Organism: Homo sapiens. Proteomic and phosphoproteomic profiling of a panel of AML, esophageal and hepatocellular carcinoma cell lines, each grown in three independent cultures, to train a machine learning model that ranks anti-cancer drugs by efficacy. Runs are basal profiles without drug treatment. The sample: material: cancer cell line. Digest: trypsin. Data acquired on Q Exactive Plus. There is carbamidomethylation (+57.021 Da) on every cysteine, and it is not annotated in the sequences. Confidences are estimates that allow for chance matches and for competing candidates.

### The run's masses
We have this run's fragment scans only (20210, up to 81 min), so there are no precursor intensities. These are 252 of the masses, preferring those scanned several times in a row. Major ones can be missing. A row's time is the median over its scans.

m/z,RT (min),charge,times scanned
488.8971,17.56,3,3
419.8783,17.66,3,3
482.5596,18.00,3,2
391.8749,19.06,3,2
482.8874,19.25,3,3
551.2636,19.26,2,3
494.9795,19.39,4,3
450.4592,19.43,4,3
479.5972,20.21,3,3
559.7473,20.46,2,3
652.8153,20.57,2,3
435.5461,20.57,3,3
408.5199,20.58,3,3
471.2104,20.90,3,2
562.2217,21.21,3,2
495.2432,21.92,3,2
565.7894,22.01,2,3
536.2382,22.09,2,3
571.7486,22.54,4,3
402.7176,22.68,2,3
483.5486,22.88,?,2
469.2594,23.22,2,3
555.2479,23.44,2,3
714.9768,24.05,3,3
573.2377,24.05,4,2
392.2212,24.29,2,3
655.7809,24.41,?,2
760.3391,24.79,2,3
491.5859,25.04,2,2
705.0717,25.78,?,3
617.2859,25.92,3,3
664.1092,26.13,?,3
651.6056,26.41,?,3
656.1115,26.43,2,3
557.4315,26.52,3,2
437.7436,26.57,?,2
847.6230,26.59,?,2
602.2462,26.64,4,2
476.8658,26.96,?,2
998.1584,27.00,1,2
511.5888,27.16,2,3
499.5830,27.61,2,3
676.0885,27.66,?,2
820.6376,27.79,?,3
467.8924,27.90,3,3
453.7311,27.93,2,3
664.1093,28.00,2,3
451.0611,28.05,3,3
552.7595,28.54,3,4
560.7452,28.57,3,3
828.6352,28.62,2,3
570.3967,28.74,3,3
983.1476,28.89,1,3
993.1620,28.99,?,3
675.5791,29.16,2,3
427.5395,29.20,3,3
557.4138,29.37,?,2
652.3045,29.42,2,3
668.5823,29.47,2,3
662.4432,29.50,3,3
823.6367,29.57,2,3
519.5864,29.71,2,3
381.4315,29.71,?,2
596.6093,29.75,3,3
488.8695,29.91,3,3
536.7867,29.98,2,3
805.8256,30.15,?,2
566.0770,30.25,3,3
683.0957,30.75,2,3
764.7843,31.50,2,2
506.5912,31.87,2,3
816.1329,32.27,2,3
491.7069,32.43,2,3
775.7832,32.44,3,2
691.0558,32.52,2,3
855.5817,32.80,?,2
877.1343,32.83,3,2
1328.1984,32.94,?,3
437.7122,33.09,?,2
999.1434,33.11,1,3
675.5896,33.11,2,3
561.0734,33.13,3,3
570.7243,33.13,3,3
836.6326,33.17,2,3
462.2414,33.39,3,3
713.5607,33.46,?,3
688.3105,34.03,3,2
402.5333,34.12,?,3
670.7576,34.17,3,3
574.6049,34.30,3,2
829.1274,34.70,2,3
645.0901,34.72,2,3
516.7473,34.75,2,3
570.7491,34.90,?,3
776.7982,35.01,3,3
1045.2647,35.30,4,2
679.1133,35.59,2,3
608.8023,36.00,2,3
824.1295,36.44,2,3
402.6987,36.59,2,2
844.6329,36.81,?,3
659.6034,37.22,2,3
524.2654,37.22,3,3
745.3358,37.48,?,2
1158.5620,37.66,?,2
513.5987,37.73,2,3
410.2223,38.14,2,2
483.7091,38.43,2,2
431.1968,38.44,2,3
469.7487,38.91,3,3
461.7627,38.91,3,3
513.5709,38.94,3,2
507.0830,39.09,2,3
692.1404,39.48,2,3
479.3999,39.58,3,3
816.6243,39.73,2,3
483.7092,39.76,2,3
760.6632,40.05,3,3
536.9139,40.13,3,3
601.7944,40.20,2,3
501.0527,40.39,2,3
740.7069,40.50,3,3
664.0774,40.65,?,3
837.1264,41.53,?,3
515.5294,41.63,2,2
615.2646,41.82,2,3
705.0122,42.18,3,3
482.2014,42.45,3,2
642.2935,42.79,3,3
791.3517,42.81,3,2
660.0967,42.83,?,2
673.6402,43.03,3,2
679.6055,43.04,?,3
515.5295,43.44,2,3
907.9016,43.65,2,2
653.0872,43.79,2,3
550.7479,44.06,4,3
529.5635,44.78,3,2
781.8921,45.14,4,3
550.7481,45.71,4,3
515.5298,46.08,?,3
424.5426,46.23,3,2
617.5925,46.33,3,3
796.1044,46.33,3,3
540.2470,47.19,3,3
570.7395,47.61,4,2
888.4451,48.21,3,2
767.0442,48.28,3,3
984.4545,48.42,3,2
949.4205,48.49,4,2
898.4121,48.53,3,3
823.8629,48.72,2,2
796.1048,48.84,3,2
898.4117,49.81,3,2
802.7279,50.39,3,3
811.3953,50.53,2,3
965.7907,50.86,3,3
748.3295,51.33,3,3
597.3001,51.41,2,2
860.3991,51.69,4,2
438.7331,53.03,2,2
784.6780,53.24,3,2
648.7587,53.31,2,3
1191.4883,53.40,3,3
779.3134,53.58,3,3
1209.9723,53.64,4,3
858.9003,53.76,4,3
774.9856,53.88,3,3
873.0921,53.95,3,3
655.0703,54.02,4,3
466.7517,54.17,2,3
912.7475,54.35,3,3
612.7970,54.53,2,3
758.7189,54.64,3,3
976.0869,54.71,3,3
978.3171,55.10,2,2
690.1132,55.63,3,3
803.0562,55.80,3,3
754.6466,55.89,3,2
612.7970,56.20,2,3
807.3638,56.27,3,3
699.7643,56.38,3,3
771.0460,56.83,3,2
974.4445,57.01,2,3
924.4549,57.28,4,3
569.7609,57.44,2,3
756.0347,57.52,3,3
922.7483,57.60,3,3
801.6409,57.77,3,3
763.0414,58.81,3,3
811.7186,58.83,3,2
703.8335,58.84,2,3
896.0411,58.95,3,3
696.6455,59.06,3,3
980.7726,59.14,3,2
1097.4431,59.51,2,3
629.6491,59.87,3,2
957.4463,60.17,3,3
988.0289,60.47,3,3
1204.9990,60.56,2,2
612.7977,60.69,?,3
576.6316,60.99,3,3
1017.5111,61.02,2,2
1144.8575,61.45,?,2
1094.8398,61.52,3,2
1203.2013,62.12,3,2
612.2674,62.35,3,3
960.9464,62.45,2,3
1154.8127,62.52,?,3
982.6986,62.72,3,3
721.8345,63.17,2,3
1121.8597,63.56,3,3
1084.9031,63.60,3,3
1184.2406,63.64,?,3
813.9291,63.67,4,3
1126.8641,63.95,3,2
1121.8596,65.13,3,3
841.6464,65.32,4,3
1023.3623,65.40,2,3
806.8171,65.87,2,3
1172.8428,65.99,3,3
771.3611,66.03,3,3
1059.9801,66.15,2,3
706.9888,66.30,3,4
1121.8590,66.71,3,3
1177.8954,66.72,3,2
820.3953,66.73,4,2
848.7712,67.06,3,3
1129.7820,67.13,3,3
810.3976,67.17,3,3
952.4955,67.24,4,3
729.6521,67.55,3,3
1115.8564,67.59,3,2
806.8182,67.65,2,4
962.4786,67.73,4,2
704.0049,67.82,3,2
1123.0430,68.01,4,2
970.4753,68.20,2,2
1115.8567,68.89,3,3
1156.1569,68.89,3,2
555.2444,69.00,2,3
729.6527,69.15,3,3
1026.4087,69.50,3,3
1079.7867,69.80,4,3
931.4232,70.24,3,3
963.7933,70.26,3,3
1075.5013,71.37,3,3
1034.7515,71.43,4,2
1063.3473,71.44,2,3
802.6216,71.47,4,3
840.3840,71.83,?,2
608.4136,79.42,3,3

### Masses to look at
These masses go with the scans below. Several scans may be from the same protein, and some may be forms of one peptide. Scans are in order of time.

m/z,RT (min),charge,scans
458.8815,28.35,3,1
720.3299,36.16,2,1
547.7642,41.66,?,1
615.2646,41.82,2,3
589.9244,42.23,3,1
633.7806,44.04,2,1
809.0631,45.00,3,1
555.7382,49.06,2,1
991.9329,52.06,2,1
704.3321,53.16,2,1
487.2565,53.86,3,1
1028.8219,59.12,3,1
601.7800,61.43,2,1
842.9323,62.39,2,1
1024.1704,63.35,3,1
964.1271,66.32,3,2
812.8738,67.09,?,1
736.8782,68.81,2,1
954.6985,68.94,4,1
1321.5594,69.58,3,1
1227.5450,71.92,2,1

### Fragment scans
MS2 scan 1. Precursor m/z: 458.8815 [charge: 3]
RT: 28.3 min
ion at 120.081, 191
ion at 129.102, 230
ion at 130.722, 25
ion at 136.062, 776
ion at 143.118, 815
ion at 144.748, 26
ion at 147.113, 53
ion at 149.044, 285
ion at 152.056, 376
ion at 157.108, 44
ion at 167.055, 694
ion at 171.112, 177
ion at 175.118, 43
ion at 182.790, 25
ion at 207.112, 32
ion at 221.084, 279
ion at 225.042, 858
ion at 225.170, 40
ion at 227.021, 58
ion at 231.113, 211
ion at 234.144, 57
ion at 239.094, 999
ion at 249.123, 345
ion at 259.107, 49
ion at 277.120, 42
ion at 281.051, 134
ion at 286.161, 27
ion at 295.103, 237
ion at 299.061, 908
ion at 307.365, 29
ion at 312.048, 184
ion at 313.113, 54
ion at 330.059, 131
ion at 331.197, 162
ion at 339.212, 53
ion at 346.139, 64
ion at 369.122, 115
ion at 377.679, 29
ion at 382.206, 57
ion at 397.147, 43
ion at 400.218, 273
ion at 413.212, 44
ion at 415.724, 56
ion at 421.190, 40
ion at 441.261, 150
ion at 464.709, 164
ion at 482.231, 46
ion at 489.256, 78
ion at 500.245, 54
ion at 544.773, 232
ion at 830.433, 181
Match: AVEFSSGAKS(ph)PSK, probability 95%
Peak assignments:
m/z 147.113: y1
m/z 234.144: y2
m/z 331.197: y3
m/z 377.679: y7^2
m/z 421.190: y8^2
m/z 464.709: y9^2
m/z 171.112: b2
m/z 129.102: y1-18
m/z 400.218: y4-98
m/z 830.433: y9-98
m/z 415.724: y9-98^2
m/z 489.256: y10-98^2
m/z 143.118: a2
m/z 120.081: imm. F

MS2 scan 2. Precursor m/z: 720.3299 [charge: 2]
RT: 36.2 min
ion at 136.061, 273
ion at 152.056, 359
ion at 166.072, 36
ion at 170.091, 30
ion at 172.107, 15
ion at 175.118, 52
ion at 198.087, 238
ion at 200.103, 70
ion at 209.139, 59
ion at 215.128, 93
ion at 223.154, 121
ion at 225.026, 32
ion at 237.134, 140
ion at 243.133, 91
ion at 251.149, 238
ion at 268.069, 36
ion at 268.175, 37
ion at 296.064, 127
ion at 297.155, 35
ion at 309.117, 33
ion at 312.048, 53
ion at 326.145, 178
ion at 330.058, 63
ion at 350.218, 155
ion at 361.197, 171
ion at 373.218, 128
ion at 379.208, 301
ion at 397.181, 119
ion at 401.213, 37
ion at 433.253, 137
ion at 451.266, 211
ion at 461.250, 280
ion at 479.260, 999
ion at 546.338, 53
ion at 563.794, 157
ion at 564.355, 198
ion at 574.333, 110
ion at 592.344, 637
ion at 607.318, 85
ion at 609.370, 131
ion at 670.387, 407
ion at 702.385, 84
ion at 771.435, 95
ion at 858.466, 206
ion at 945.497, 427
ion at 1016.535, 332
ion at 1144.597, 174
Match: S(ph)GAQASSTPLSPTR, probability 99%
Peak assignments:
m/z 175.118: y1
m/z 373.218: y3
m/z 670.387: y6
m/z 771.435: y7
m/z 858.466: y8
m/z 945.497: y9
m/z 1016.535: y10
m/z 1144.597: y11
m/z 225.026: b2
m/z 296.064: b3
m/z 563.794: y11-18^2
m/z 198.087: b3-98
m/z 326.145: b4-98
m/z 397.181: b5-98
m/z 268.069: a3

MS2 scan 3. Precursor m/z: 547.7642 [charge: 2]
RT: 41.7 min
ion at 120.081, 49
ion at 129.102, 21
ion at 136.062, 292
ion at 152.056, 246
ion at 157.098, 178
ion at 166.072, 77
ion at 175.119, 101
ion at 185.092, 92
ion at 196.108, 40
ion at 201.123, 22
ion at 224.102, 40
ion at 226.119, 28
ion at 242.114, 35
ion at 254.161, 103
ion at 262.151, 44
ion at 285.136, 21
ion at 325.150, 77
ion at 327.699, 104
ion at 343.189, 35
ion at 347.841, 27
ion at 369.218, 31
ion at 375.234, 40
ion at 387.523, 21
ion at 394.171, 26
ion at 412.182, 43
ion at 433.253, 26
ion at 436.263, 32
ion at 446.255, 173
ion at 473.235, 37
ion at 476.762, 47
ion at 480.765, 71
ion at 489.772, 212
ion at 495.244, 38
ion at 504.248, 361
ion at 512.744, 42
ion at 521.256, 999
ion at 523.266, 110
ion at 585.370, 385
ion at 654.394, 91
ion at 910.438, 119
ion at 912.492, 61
Match: SPGTS(ph)PLLSR, probability 98%
Peak assignments:
m/z 175.119: y1
m/z 262.151: y2
m/z 375.234: y3
m/z 585.370: y5
m/z 910.438: y8
m/z 504.248: y9^2
m/z 185.092: b2
m/z 242.114: b3
m/z 654.394: y6-98
m/z 327.699: y6-98^2
m/z 495.244: y9-18^2
m/z 224.102: b3-18
m/z 325.150: b4-18
m/z 412.182: b5-98
m/z 157.098: a2

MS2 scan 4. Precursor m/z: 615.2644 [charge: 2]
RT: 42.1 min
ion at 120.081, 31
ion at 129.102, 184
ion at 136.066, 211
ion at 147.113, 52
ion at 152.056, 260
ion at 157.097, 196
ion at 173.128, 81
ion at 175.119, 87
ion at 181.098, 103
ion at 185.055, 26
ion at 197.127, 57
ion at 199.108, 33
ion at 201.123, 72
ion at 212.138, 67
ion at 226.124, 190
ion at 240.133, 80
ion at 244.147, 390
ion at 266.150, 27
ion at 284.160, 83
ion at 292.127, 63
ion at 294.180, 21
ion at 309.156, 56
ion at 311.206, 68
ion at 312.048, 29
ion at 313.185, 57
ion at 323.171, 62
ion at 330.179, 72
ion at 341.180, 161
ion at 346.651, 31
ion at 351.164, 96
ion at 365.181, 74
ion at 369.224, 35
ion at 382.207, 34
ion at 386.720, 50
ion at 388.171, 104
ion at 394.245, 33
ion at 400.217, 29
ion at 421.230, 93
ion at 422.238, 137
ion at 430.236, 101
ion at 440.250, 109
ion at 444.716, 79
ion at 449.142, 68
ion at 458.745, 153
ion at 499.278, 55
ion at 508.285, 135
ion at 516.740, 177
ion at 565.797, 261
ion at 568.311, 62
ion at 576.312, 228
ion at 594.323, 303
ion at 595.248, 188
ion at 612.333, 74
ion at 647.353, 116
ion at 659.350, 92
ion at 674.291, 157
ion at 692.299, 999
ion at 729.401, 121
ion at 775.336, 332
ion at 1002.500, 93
Match: VGSLT(ph)PPSS(ph)PK, probability 90% / VGSLT(ph)PPS(ph)SPK, probability 5%
Peak assignments (first sequence):
m/z 147.113: y1
m/z 595.248: y5
m/z 692.299: y6
m/z 346.651: y6^2
m/z 157.097: b2
m/z 313.185: y3-98
m/z 400.217: y4-98
m/z 594.323: y6-98
m/z 674.291: y6-18
m/z 775.336: y7-98
m/z 388.171: y7-98^2
m/z 444.716: y8-98^2
m/z 516.740: y10-98^2
m/z 440.250: b5-98
m/z 129.102: a2
m/z 173.128: int SL-28
m/z 201.123: int SL
m/z 449.142: int PPSS(ph)

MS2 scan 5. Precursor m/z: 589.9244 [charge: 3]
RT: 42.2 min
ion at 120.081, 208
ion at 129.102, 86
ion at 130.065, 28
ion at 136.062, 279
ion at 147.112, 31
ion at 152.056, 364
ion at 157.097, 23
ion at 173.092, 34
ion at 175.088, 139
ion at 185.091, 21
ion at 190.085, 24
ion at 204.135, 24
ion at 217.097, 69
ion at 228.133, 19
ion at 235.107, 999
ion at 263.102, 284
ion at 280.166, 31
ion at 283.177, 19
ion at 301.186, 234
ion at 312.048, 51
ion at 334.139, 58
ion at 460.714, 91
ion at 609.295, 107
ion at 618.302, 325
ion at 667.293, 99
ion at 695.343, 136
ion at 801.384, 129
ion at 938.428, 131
Match: DFATPSLHTSDQS(ph)PGK, probability 75% / DFATPSLHTS(ph)DQSPGK, probability 15% / DFATPSLHT(ph)SDQSPGK, probability 10%
Peak assignments (first sequence):
m/z 147.112: y1
m/z 204.135: y2
m/z 301.186: y3
m/z 667.293: y12^2
m/z 263.102: b2
m/z 334.139: b3
m/z 129.102: y1-18
m/z 283.177: y3-18
m/z 938.428: y9-98
m/z 618.302: y12-98^2
m/z 235.107: a2
m/z 157.097: int PS-28
m/z 173.092: int AT
m/z 185.091: int PS
m/z 120.081: imm. F

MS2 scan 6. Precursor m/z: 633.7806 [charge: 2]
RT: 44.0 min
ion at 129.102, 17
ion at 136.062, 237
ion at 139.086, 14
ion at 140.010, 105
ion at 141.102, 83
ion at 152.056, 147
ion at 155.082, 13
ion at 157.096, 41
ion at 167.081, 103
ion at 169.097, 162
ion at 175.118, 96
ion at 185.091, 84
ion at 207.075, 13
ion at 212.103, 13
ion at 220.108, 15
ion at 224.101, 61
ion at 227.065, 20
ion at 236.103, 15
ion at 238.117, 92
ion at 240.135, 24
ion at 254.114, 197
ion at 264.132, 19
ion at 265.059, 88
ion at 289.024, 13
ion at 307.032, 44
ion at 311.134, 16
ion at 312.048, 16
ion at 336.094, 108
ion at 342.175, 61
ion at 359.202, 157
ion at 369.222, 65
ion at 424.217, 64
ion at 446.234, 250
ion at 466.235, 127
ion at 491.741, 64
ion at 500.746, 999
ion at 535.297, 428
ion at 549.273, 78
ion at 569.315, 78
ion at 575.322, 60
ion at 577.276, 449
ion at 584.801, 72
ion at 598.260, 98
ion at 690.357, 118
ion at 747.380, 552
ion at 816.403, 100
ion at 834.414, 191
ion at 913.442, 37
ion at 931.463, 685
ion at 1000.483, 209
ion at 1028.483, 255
Match: APS(ph)PSGLMSPSR, probability 99%
Peak assignments:
m/z 175.118: y1
m/z 359.202: y3
m/z 446.234: y4
m/z 577.276: y5
m/z 690.357: y6
m/z 747.380: y7
m/z 834.414: y8
m/z 931.463: y9
m/z 466.235: y9^2
m/z 598.260: y11^2
m/z 169.097: b2
m/z 336.094: b3
m/z 342.175: y3-17
m/z 816.403: y8-18
m/z 1000.483: y10-98
m/z 500.746: y10-98^2
m/z 549.273: y11-98^2
m/z 238.117: b3-98
m/z 141.102: a2
m/z 157.096: int PS-28
m/z 167.081: int PS-18
m/z 185.091: int PS
m/z 265.059: int PS(ph)

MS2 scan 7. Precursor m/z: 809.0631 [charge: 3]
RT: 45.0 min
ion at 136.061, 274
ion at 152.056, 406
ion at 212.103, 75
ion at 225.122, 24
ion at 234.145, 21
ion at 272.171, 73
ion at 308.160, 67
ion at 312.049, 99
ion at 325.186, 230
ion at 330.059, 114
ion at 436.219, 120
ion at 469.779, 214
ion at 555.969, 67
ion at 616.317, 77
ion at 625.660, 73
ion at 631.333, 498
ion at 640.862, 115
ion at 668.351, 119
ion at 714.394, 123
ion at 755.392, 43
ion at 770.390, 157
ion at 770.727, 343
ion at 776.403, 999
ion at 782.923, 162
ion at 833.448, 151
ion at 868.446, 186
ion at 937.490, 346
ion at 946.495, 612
Match: (pyro)-QLT(ph)QPETHFGREPAAAISRPR, probability 90%
Peak assignments:
m/z 272.171: y2
m/z 469.779: y9^2
m/z 640.862: y12^2
m/z 714.394: y13^2
m/z 782.923: y14^2
m/z 833.448: y15^2
m/z 946.495: y17^2
m/z 225.122: b2
m/z 937.490: y17-18^2
m/z 308.160: b3-98
m/z 436.219: b4-98
m/z 776.403: precursor-98^3

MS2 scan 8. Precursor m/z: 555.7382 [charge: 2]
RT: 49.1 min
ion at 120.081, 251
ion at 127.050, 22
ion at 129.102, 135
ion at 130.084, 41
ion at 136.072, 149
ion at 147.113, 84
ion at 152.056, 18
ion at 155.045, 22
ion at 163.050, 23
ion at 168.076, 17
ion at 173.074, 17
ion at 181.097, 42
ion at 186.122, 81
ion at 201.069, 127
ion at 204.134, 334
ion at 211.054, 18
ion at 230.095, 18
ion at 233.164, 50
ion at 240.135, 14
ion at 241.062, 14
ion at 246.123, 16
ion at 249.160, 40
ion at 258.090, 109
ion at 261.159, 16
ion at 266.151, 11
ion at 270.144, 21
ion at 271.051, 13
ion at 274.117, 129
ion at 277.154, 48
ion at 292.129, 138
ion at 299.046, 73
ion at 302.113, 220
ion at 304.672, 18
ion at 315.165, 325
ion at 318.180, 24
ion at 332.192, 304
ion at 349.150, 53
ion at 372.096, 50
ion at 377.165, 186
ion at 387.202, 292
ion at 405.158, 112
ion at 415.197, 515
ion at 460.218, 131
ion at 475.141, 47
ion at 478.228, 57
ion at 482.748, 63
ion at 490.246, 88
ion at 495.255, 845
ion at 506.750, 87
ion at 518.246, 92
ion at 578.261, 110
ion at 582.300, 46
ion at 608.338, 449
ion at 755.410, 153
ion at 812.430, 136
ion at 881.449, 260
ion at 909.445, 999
Match: MS(ph)GFIYQGK, probability 99%
Peak assignments:
m/z 147.113: y1
m/z 204.134: y2
m/z 332.192: y3
m/z 495.255: y4
m/z 608.338: y5
m/z 304.672: y5^2
m/z 755.410: y6
m/z 812.430: y7
m/z 299.046: b2
m/z 129.102: y1-18
m/z 130.084: y1-17
m/z 186.122: y2-18
m/z 315.165: y3-17
m/z 478.228: y4-17
m/z 881.449: y8-98
m/z 201.069: b2-98
m/z 258.090: b3-98
m/z 405.158: b4-98
m/z 518.246: b5-98
m/z 271.051: a2
m/z 506.750: precursor-98^2
m/z 233.164: int FI-28
m/z 249.160: int IY-28
m/z 261.159: int FI
m/z 277.154: int IY
m/z 292.129: int YQ
m/z 318.180: int GFI
m/z 349.150: int YQG
m/z 372.096: int S(ph)GF
m/z 120.081: imm. F

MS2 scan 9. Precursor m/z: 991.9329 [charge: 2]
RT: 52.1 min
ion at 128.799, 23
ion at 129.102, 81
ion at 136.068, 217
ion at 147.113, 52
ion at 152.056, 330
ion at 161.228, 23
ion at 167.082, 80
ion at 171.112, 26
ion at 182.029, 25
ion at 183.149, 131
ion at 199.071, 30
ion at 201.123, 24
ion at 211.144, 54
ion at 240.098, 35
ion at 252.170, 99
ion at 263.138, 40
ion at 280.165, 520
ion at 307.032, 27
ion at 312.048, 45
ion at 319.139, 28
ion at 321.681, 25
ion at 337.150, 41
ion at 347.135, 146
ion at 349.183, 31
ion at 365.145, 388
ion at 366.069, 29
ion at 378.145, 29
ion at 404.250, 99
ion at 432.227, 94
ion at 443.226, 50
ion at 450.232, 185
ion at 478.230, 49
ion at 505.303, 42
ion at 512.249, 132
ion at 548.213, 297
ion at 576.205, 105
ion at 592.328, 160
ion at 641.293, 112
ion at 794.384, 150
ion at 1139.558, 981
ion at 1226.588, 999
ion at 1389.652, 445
Match: ESS(ph)PLYSPTFSDSTSAVK, probability 70% / ES(ph)SPLYSPTFSDSTSAVK, probability 20%
Peak assignments (first sequence):
m/z 147.113: y1
m/z 404.250: y4
m/z 505.303: y5
m/z 592.328: y6
m/z 794.384: y8
m/z 1139.558: y11
m/z 1226.588: y12
m/z 1389.652: y13
m/z 129.102: y1-18
m/z 199.071: b2-18
m/z 366.069: b3-18
m/z 576.205: b5-18
m/z 171.112: int AV
m/z 183.149: int PL-28
m/z 211.144: int PL
m/z 378.145: int S(ph)PL

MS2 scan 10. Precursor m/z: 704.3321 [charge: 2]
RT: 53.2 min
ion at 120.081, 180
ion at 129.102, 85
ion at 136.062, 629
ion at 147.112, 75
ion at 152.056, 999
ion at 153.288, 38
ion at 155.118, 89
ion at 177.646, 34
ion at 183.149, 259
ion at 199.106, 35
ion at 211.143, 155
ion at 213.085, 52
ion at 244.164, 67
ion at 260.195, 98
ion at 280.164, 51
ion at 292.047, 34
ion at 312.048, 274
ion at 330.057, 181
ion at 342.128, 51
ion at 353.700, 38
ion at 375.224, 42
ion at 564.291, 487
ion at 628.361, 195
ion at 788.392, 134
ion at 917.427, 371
Match: S(ph)IPLECPLSSPK, probability 99%
Peak assignments:
m/z 147.112: y1
m/z 244.164: y2
m/z 628.361: y6
m/z 788.392: y7
m/z 917.427: y8
m/z 564.291: y10^2
m/z 129.102: y1-18
m/z 280.164: b3-98

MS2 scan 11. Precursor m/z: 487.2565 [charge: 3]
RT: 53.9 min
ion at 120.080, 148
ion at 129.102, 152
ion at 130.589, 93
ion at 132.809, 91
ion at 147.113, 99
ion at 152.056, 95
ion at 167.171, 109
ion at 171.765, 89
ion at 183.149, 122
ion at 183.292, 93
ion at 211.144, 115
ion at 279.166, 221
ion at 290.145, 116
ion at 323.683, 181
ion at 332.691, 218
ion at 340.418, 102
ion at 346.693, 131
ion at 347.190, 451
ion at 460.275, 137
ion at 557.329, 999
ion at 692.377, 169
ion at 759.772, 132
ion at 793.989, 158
Match: S(ph)LTAHSLLPLAEK, probability 50% / SLTAHS(ph)LLPLAEK, probability 30% / SLT(ph)AHSLLPLAEK, probability 15%
Peak assignments (first sequence):
m/z 147.113: y1
m/z 347.190: y3
m/z 460.275: y4
m/z 557.329: y5
m/z 279.166: y5^2
m/z 129.102: y1-18
m/z 290.145: b6-98^2
m/z 692.377: b7-98
m/z 346.693: b7-98^2
m/z 183.149: int LP-28
m/z 211.144: int LP

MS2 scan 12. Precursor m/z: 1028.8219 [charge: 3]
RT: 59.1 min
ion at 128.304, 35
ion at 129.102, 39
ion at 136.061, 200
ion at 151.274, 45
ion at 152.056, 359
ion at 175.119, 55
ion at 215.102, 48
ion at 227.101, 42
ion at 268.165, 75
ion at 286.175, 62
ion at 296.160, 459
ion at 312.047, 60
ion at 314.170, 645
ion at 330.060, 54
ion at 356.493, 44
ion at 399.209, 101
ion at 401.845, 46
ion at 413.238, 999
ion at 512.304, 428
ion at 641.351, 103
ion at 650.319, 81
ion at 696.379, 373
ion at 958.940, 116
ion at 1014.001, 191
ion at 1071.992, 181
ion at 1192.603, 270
Match: (ac)-ATVVVEATEPEPSGSIANPAASTS(ph)PSLSHR, probability 65% / (ac)-ATVVVEATEPEPSGSIANPAAS(ph)TSPSLSHR, probability 15% / (ac)-ATVVVEATEPEPSGSIANPAAST(ph)SPSLSHR, probability 5%
Peak assignments (first sequence):
m/z 175.119: y1
m/z 399.209: y3
m/z 696.379: y6
m/z 958.940: y19^2
m/z 1071.992: y21^2
m/z 215.102: b2
m/z 314.170: b3
m/z 413.238: b4
m/z 512.304: b5
m/z 641.351: b6
m/z 1192.603: y12-98
m/z 296.160: b3-18
m/z 286.175: a3
m/z 227.101: int EP

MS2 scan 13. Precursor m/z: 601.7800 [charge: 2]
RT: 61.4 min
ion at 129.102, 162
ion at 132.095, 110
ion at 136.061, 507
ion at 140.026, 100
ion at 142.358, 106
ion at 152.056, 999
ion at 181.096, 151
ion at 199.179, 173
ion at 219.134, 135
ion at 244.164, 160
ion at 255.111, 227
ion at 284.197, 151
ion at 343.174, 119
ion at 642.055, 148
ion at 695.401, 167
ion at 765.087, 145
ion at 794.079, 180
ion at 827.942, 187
Match: KPETY(ph)LM(ox)PK, probability 20% / KPET(ph)YLM(ox)PK, probability 10%
Peak assignments (first sequence):
m/z 244.164: y2
m/z 129.102: y1-18

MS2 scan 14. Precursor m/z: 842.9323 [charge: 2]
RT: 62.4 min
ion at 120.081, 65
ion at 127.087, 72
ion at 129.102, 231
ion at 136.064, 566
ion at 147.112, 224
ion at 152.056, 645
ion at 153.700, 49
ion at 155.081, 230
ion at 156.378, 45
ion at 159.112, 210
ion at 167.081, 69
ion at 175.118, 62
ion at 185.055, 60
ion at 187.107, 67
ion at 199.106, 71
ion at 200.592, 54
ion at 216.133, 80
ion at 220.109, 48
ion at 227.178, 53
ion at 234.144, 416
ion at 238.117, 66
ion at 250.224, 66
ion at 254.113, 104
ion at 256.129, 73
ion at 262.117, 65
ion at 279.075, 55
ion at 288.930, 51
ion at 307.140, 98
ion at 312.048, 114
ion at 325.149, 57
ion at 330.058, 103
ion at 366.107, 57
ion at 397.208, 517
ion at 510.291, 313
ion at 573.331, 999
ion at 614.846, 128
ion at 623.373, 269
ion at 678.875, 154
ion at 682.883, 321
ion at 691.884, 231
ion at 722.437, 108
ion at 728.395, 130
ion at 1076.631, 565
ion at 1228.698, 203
Match: SVGPTS(ph)PSAVVLLYSK, probability 95%
Peak assignments:
m/z 147.112: y1
m/z 234.144: y2
m/z 397.208: y3
m/z 510.291: y4
m/z 623.373: y5
m/z 722.437: y6
m/z 1076.631: y10
m/z 187.107: b2
m/z 129.102: y1-18
m/z 573.331: y11-98^2
m/z 159.112: a2
m/z 216.133: a3
m/z 127.087: int GP-28
m/z 155.081: int GP
m/z 199.106: int PT
m/z 238.117: int GPT-18
m/z 256.129: int GPT
m/z 366.107: int PTS(ph)

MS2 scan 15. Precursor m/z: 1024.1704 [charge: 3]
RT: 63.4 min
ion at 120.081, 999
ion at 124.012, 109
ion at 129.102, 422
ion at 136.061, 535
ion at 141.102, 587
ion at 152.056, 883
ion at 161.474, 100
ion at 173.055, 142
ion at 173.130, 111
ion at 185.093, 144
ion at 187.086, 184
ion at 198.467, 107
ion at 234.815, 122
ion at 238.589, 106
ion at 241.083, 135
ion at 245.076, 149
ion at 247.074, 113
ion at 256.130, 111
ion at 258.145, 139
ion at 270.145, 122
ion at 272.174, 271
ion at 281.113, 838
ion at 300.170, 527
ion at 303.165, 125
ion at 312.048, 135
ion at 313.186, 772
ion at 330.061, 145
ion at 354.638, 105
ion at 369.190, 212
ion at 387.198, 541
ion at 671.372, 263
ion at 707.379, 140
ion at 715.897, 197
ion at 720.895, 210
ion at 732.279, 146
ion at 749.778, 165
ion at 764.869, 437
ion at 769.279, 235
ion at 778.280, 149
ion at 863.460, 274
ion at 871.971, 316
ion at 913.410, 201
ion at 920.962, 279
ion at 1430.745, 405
Match: LWSLGQDDMAIPSKPPAAS(ph)PEKPSALLGN, probability 60%
Peak assignments:
m/z 303.165: y3
m/z 671.372: y7
m/z 764.869: y15^2
m/z 920.962: y18^2
m/z 300.170: b2
m/z 387.198: b3
m/z 173.055: y2-17
m/z 1430.745: y15-98
m/z 871.971: y18-98^2
m/z 369.190: b3-18
m/z 272.174: a2
m/z 256.130: int PSA
m/z 258.145: int SLG
m/z 313.186: int PSK

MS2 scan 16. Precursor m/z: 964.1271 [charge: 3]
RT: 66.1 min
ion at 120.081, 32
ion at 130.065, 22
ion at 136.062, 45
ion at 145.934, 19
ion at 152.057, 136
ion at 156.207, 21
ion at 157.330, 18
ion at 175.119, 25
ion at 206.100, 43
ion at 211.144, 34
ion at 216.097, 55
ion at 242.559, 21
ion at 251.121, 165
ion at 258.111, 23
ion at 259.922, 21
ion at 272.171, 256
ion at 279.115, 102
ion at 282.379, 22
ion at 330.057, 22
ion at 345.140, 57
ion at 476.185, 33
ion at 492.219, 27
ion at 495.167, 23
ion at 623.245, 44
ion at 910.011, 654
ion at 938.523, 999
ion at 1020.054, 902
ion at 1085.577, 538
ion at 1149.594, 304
Match: TNMELREKFILADGAS(ph)Q(deam)GMAAFRPR, probability 50% / TNMELREKFILADGAS(ph)QGMAAFRPR as its M+1 isotope, probability 10%
Peak assignments (first sequence):
m/z 175.119: y1
m/z 272.171: y2
m/z 216.097: b2
m/z 476.185: b4
m/z 1149.594: b9
m/z 120.081: imm. F

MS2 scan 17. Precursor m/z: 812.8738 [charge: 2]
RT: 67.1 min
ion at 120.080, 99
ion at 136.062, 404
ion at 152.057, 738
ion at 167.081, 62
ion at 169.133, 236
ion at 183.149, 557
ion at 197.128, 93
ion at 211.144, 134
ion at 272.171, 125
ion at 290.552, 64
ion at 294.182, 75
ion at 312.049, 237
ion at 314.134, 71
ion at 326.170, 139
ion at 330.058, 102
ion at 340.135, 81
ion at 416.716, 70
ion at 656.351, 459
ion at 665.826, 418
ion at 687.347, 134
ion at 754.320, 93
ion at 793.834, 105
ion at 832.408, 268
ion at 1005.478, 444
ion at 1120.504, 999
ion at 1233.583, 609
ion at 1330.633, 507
Match: T(ph)IPIDGNFFTYTR, probability 90%
Peak assignments:
m/z 687.347: y5
m/z 1005.478: y8
m/z 1120.504: y9
m/z 1233.583: y10
m/z 1330.633: y11
m/z 665.826: y11^2
m/z 197.128: b2-98
m/z 294.182: b3-98
m/z 183.149: int IP-28
m/z 211.144: int IP
m/z 326.170: int PID
m/z 120.080: imm. F

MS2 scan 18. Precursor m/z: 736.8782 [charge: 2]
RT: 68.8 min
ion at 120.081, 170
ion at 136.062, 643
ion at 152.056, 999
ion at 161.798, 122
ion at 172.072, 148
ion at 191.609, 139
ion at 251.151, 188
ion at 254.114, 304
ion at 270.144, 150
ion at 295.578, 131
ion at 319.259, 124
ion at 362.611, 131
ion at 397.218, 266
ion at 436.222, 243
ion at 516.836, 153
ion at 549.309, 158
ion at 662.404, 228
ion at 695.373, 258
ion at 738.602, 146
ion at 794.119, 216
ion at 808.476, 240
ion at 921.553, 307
Match: S(ph)PSSLLIANLHLQ, probability 65% / SPS(ph)SLLIANLHLQ, probability 20% / SPSS(ph)LLIANLHLQ, probability 5%
Peak assignments (first sequence):
m/z 397.218: y3
m/z 695.373: y6
m/z 808.476: y7
m/z 921.553: y8
m/z 254.114: b3-98

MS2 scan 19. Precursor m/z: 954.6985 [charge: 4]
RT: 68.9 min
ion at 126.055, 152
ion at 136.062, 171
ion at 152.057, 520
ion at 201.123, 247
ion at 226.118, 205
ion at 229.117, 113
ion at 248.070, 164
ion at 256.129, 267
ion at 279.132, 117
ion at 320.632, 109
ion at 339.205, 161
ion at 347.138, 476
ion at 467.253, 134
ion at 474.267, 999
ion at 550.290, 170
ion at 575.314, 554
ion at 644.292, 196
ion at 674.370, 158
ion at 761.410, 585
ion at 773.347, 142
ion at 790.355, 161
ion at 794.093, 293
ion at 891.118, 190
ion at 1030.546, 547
Match: DISAQEGASPASLMAMGTTSPQLSLSSS(ph)PTASVTPTTR, probability 40% / DISAQEGAS(ph)PASLMAMGTTSPQLSLSSSPTASVTPTTR, probability 10%
Peak assignments (first sequence):
m/z 474.267: y4
m/z 575.314: y5
m/z 674.370: y6
m/z 761.410: y7
m/z 467.253: y9^2
m/z 1030.546: y10
m/z 229.117: b2
m/z 644.292: b6
m/z 550.290: y11-98^2
m/z 201.123: a2
m/z 226.118: int PQ
m/z 256.129: int ASP

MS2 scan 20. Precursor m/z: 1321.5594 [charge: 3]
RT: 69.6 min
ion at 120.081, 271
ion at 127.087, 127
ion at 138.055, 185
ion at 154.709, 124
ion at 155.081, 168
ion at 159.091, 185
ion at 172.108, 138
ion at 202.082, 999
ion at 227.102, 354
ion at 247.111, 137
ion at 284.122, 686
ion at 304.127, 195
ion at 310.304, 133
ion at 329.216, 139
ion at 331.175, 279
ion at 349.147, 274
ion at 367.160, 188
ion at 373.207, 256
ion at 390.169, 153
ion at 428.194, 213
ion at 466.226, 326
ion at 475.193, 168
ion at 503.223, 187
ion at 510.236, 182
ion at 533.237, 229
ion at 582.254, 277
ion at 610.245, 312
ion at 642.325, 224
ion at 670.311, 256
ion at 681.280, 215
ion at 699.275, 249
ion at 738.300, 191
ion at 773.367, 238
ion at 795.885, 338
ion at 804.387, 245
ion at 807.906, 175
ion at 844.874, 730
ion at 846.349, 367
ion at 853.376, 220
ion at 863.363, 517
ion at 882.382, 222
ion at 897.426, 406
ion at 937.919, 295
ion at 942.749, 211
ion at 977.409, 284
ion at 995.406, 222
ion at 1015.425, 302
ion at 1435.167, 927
Match: SNFSSGPGFPEYGYPADTVWPAMEQVS(ph)SRPTS(ph)PEK, probability 30% / SNFSSGPGFPEYGYPADTVWPAMEQVSS(ph)RPTS(ph)PEK, probability 15%
Peak assignments (first sequence):
m/z 373.207: y3
m/z 738.300: y6
m/z 995.406: y16^2
m/z 202.082: b2
m/z 349.147: b3
m/z 853.376: y15-98^2
m/z 863.363: b9-18
m/z 284.122: int PAD
m/z 610.245: int PEYGY
m/z 670.311: int PADTVW
m/z 120.081: imm. F
m/z 159.091: imm. W

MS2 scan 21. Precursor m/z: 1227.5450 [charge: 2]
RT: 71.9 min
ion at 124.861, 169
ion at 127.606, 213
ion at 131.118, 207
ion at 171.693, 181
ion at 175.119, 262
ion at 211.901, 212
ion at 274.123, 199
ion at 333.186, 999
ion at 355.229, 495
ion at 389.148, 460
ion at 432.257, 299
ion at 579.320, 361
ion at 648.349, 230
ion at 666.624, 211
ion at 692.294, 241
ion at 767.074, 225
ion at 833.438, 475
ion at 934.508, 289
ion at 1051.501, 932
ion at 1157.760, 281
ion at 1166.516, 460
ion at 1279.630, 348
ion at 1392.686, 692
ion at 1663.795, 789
Match: LCDFGVSGQLIDSMANS(ph)FVGTR, probability 95%
Peak assignments:
m/z 175.119: y1
m/z 333.186: y3
m/z 432.257: y4
m/z 579.320: y5
m/z 274.123: b2
m/z 389.148: b3
m/z 692.294: b6
m/z 648.349: y6-98
m/z 833.438: y8-98
m/z 1051.501: y10-98
m/z 1166.516: y11-98
m/z 1279.630: y12-98
m/z 1392.686: y13-98

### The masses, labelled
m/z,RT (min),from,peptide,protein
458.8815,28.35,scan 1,AVEFSSGAKS(ph)PSK,APC
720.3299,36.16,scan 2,S(ph)GAQASSTPLSPTR,LMNA
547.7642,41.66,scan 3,SPGTS(ph)PLLSR,LARP6
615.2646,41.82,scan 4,VGSLT(ph)PPSS(ph)PK (site uncertain),AAK1
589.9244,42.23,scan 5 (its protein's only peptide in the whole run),DFATPSLHTSDQS(ph)PGK (site uncertain),RNF213 (rests on one peptide)
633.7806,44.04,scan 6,APS(ph)PSGLMSPSR,CAMSAP3
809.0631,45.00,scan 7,(pyro)-QLT(ph)QPETHFGREPAAAISRPR,DBNL
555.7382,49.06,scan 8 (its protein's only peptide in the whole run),MS(ph)GFIYQGK,ARHGEF6 (or a close relative) (rests on one peptide)
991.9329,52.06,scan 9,ESS(ph)PLYSPTFSDSTSAVK (site uncertain),MAP1B
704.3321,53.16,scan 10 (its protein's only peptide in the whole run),S(ph)IPLECPLSSPK,AKAP1 (rests on one peptide)
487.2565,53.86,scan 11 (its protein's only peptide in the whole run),S(ph)LTAHSLLPLAEK (site uncertain),IQGAP3 (rests on one peptide)
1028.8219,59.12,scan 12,(ac)-ATVVVEATEPEPSGSIANPAASTS(ph)PSLSHR (site uncertain),MAP1B
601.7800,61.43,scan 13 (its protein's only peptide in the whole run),KPETY(ph)LM(ox)PK (only a guess),"NCF1B (or a close relative), if the peptide is right (rests on one peptide)"
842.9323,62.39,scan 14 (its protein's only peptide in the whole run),SVGPTS(ph)PSAVVLLYSK,GNPAT (rests on one peptide)
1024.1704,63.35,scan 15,LWSLGQDDMAIPSKPPAAS(ph)PEKPSALLGN (uncertain),"DENND1A, if the peptide is right"
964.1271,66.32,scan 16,TNMELREKFILADGAS(ph)Q(deam)GMAAFRPR (only a guess),"DST, if the peptide is right"
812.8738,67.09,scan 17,T(ph)IPIDGNFFTYTR,ALDH1A1
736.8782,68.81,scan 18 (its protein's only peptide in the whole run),S(ph)PSSLLIANLHLQ (site uncertain),FAM91A1 (rests on one peptide)
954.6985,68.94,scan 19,DISAQEGASPASLMAMGTTSPQLSLSSS(ph)PTASVTPTTR (only a guess),"SPECC1L, if the peptide is right"
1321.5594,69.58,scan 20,SNFSSGPGFPEYGYPADTVWPAMEQVS(ph)SRPTS(ph)PEK (only a guess),"SEC16A, if the peptide is right"
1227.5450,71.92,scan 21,LCDFGVSGQLIDSMANS(ph)FVGTR,MAP2K1 (or a close relative)

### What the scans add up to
- Scans 9 and 12: 2 peptides of Microtubule-associated protein 1B (MAP1B, P46821). These scans cover residues 2-31 and 1791-1808 of its 2468 residues.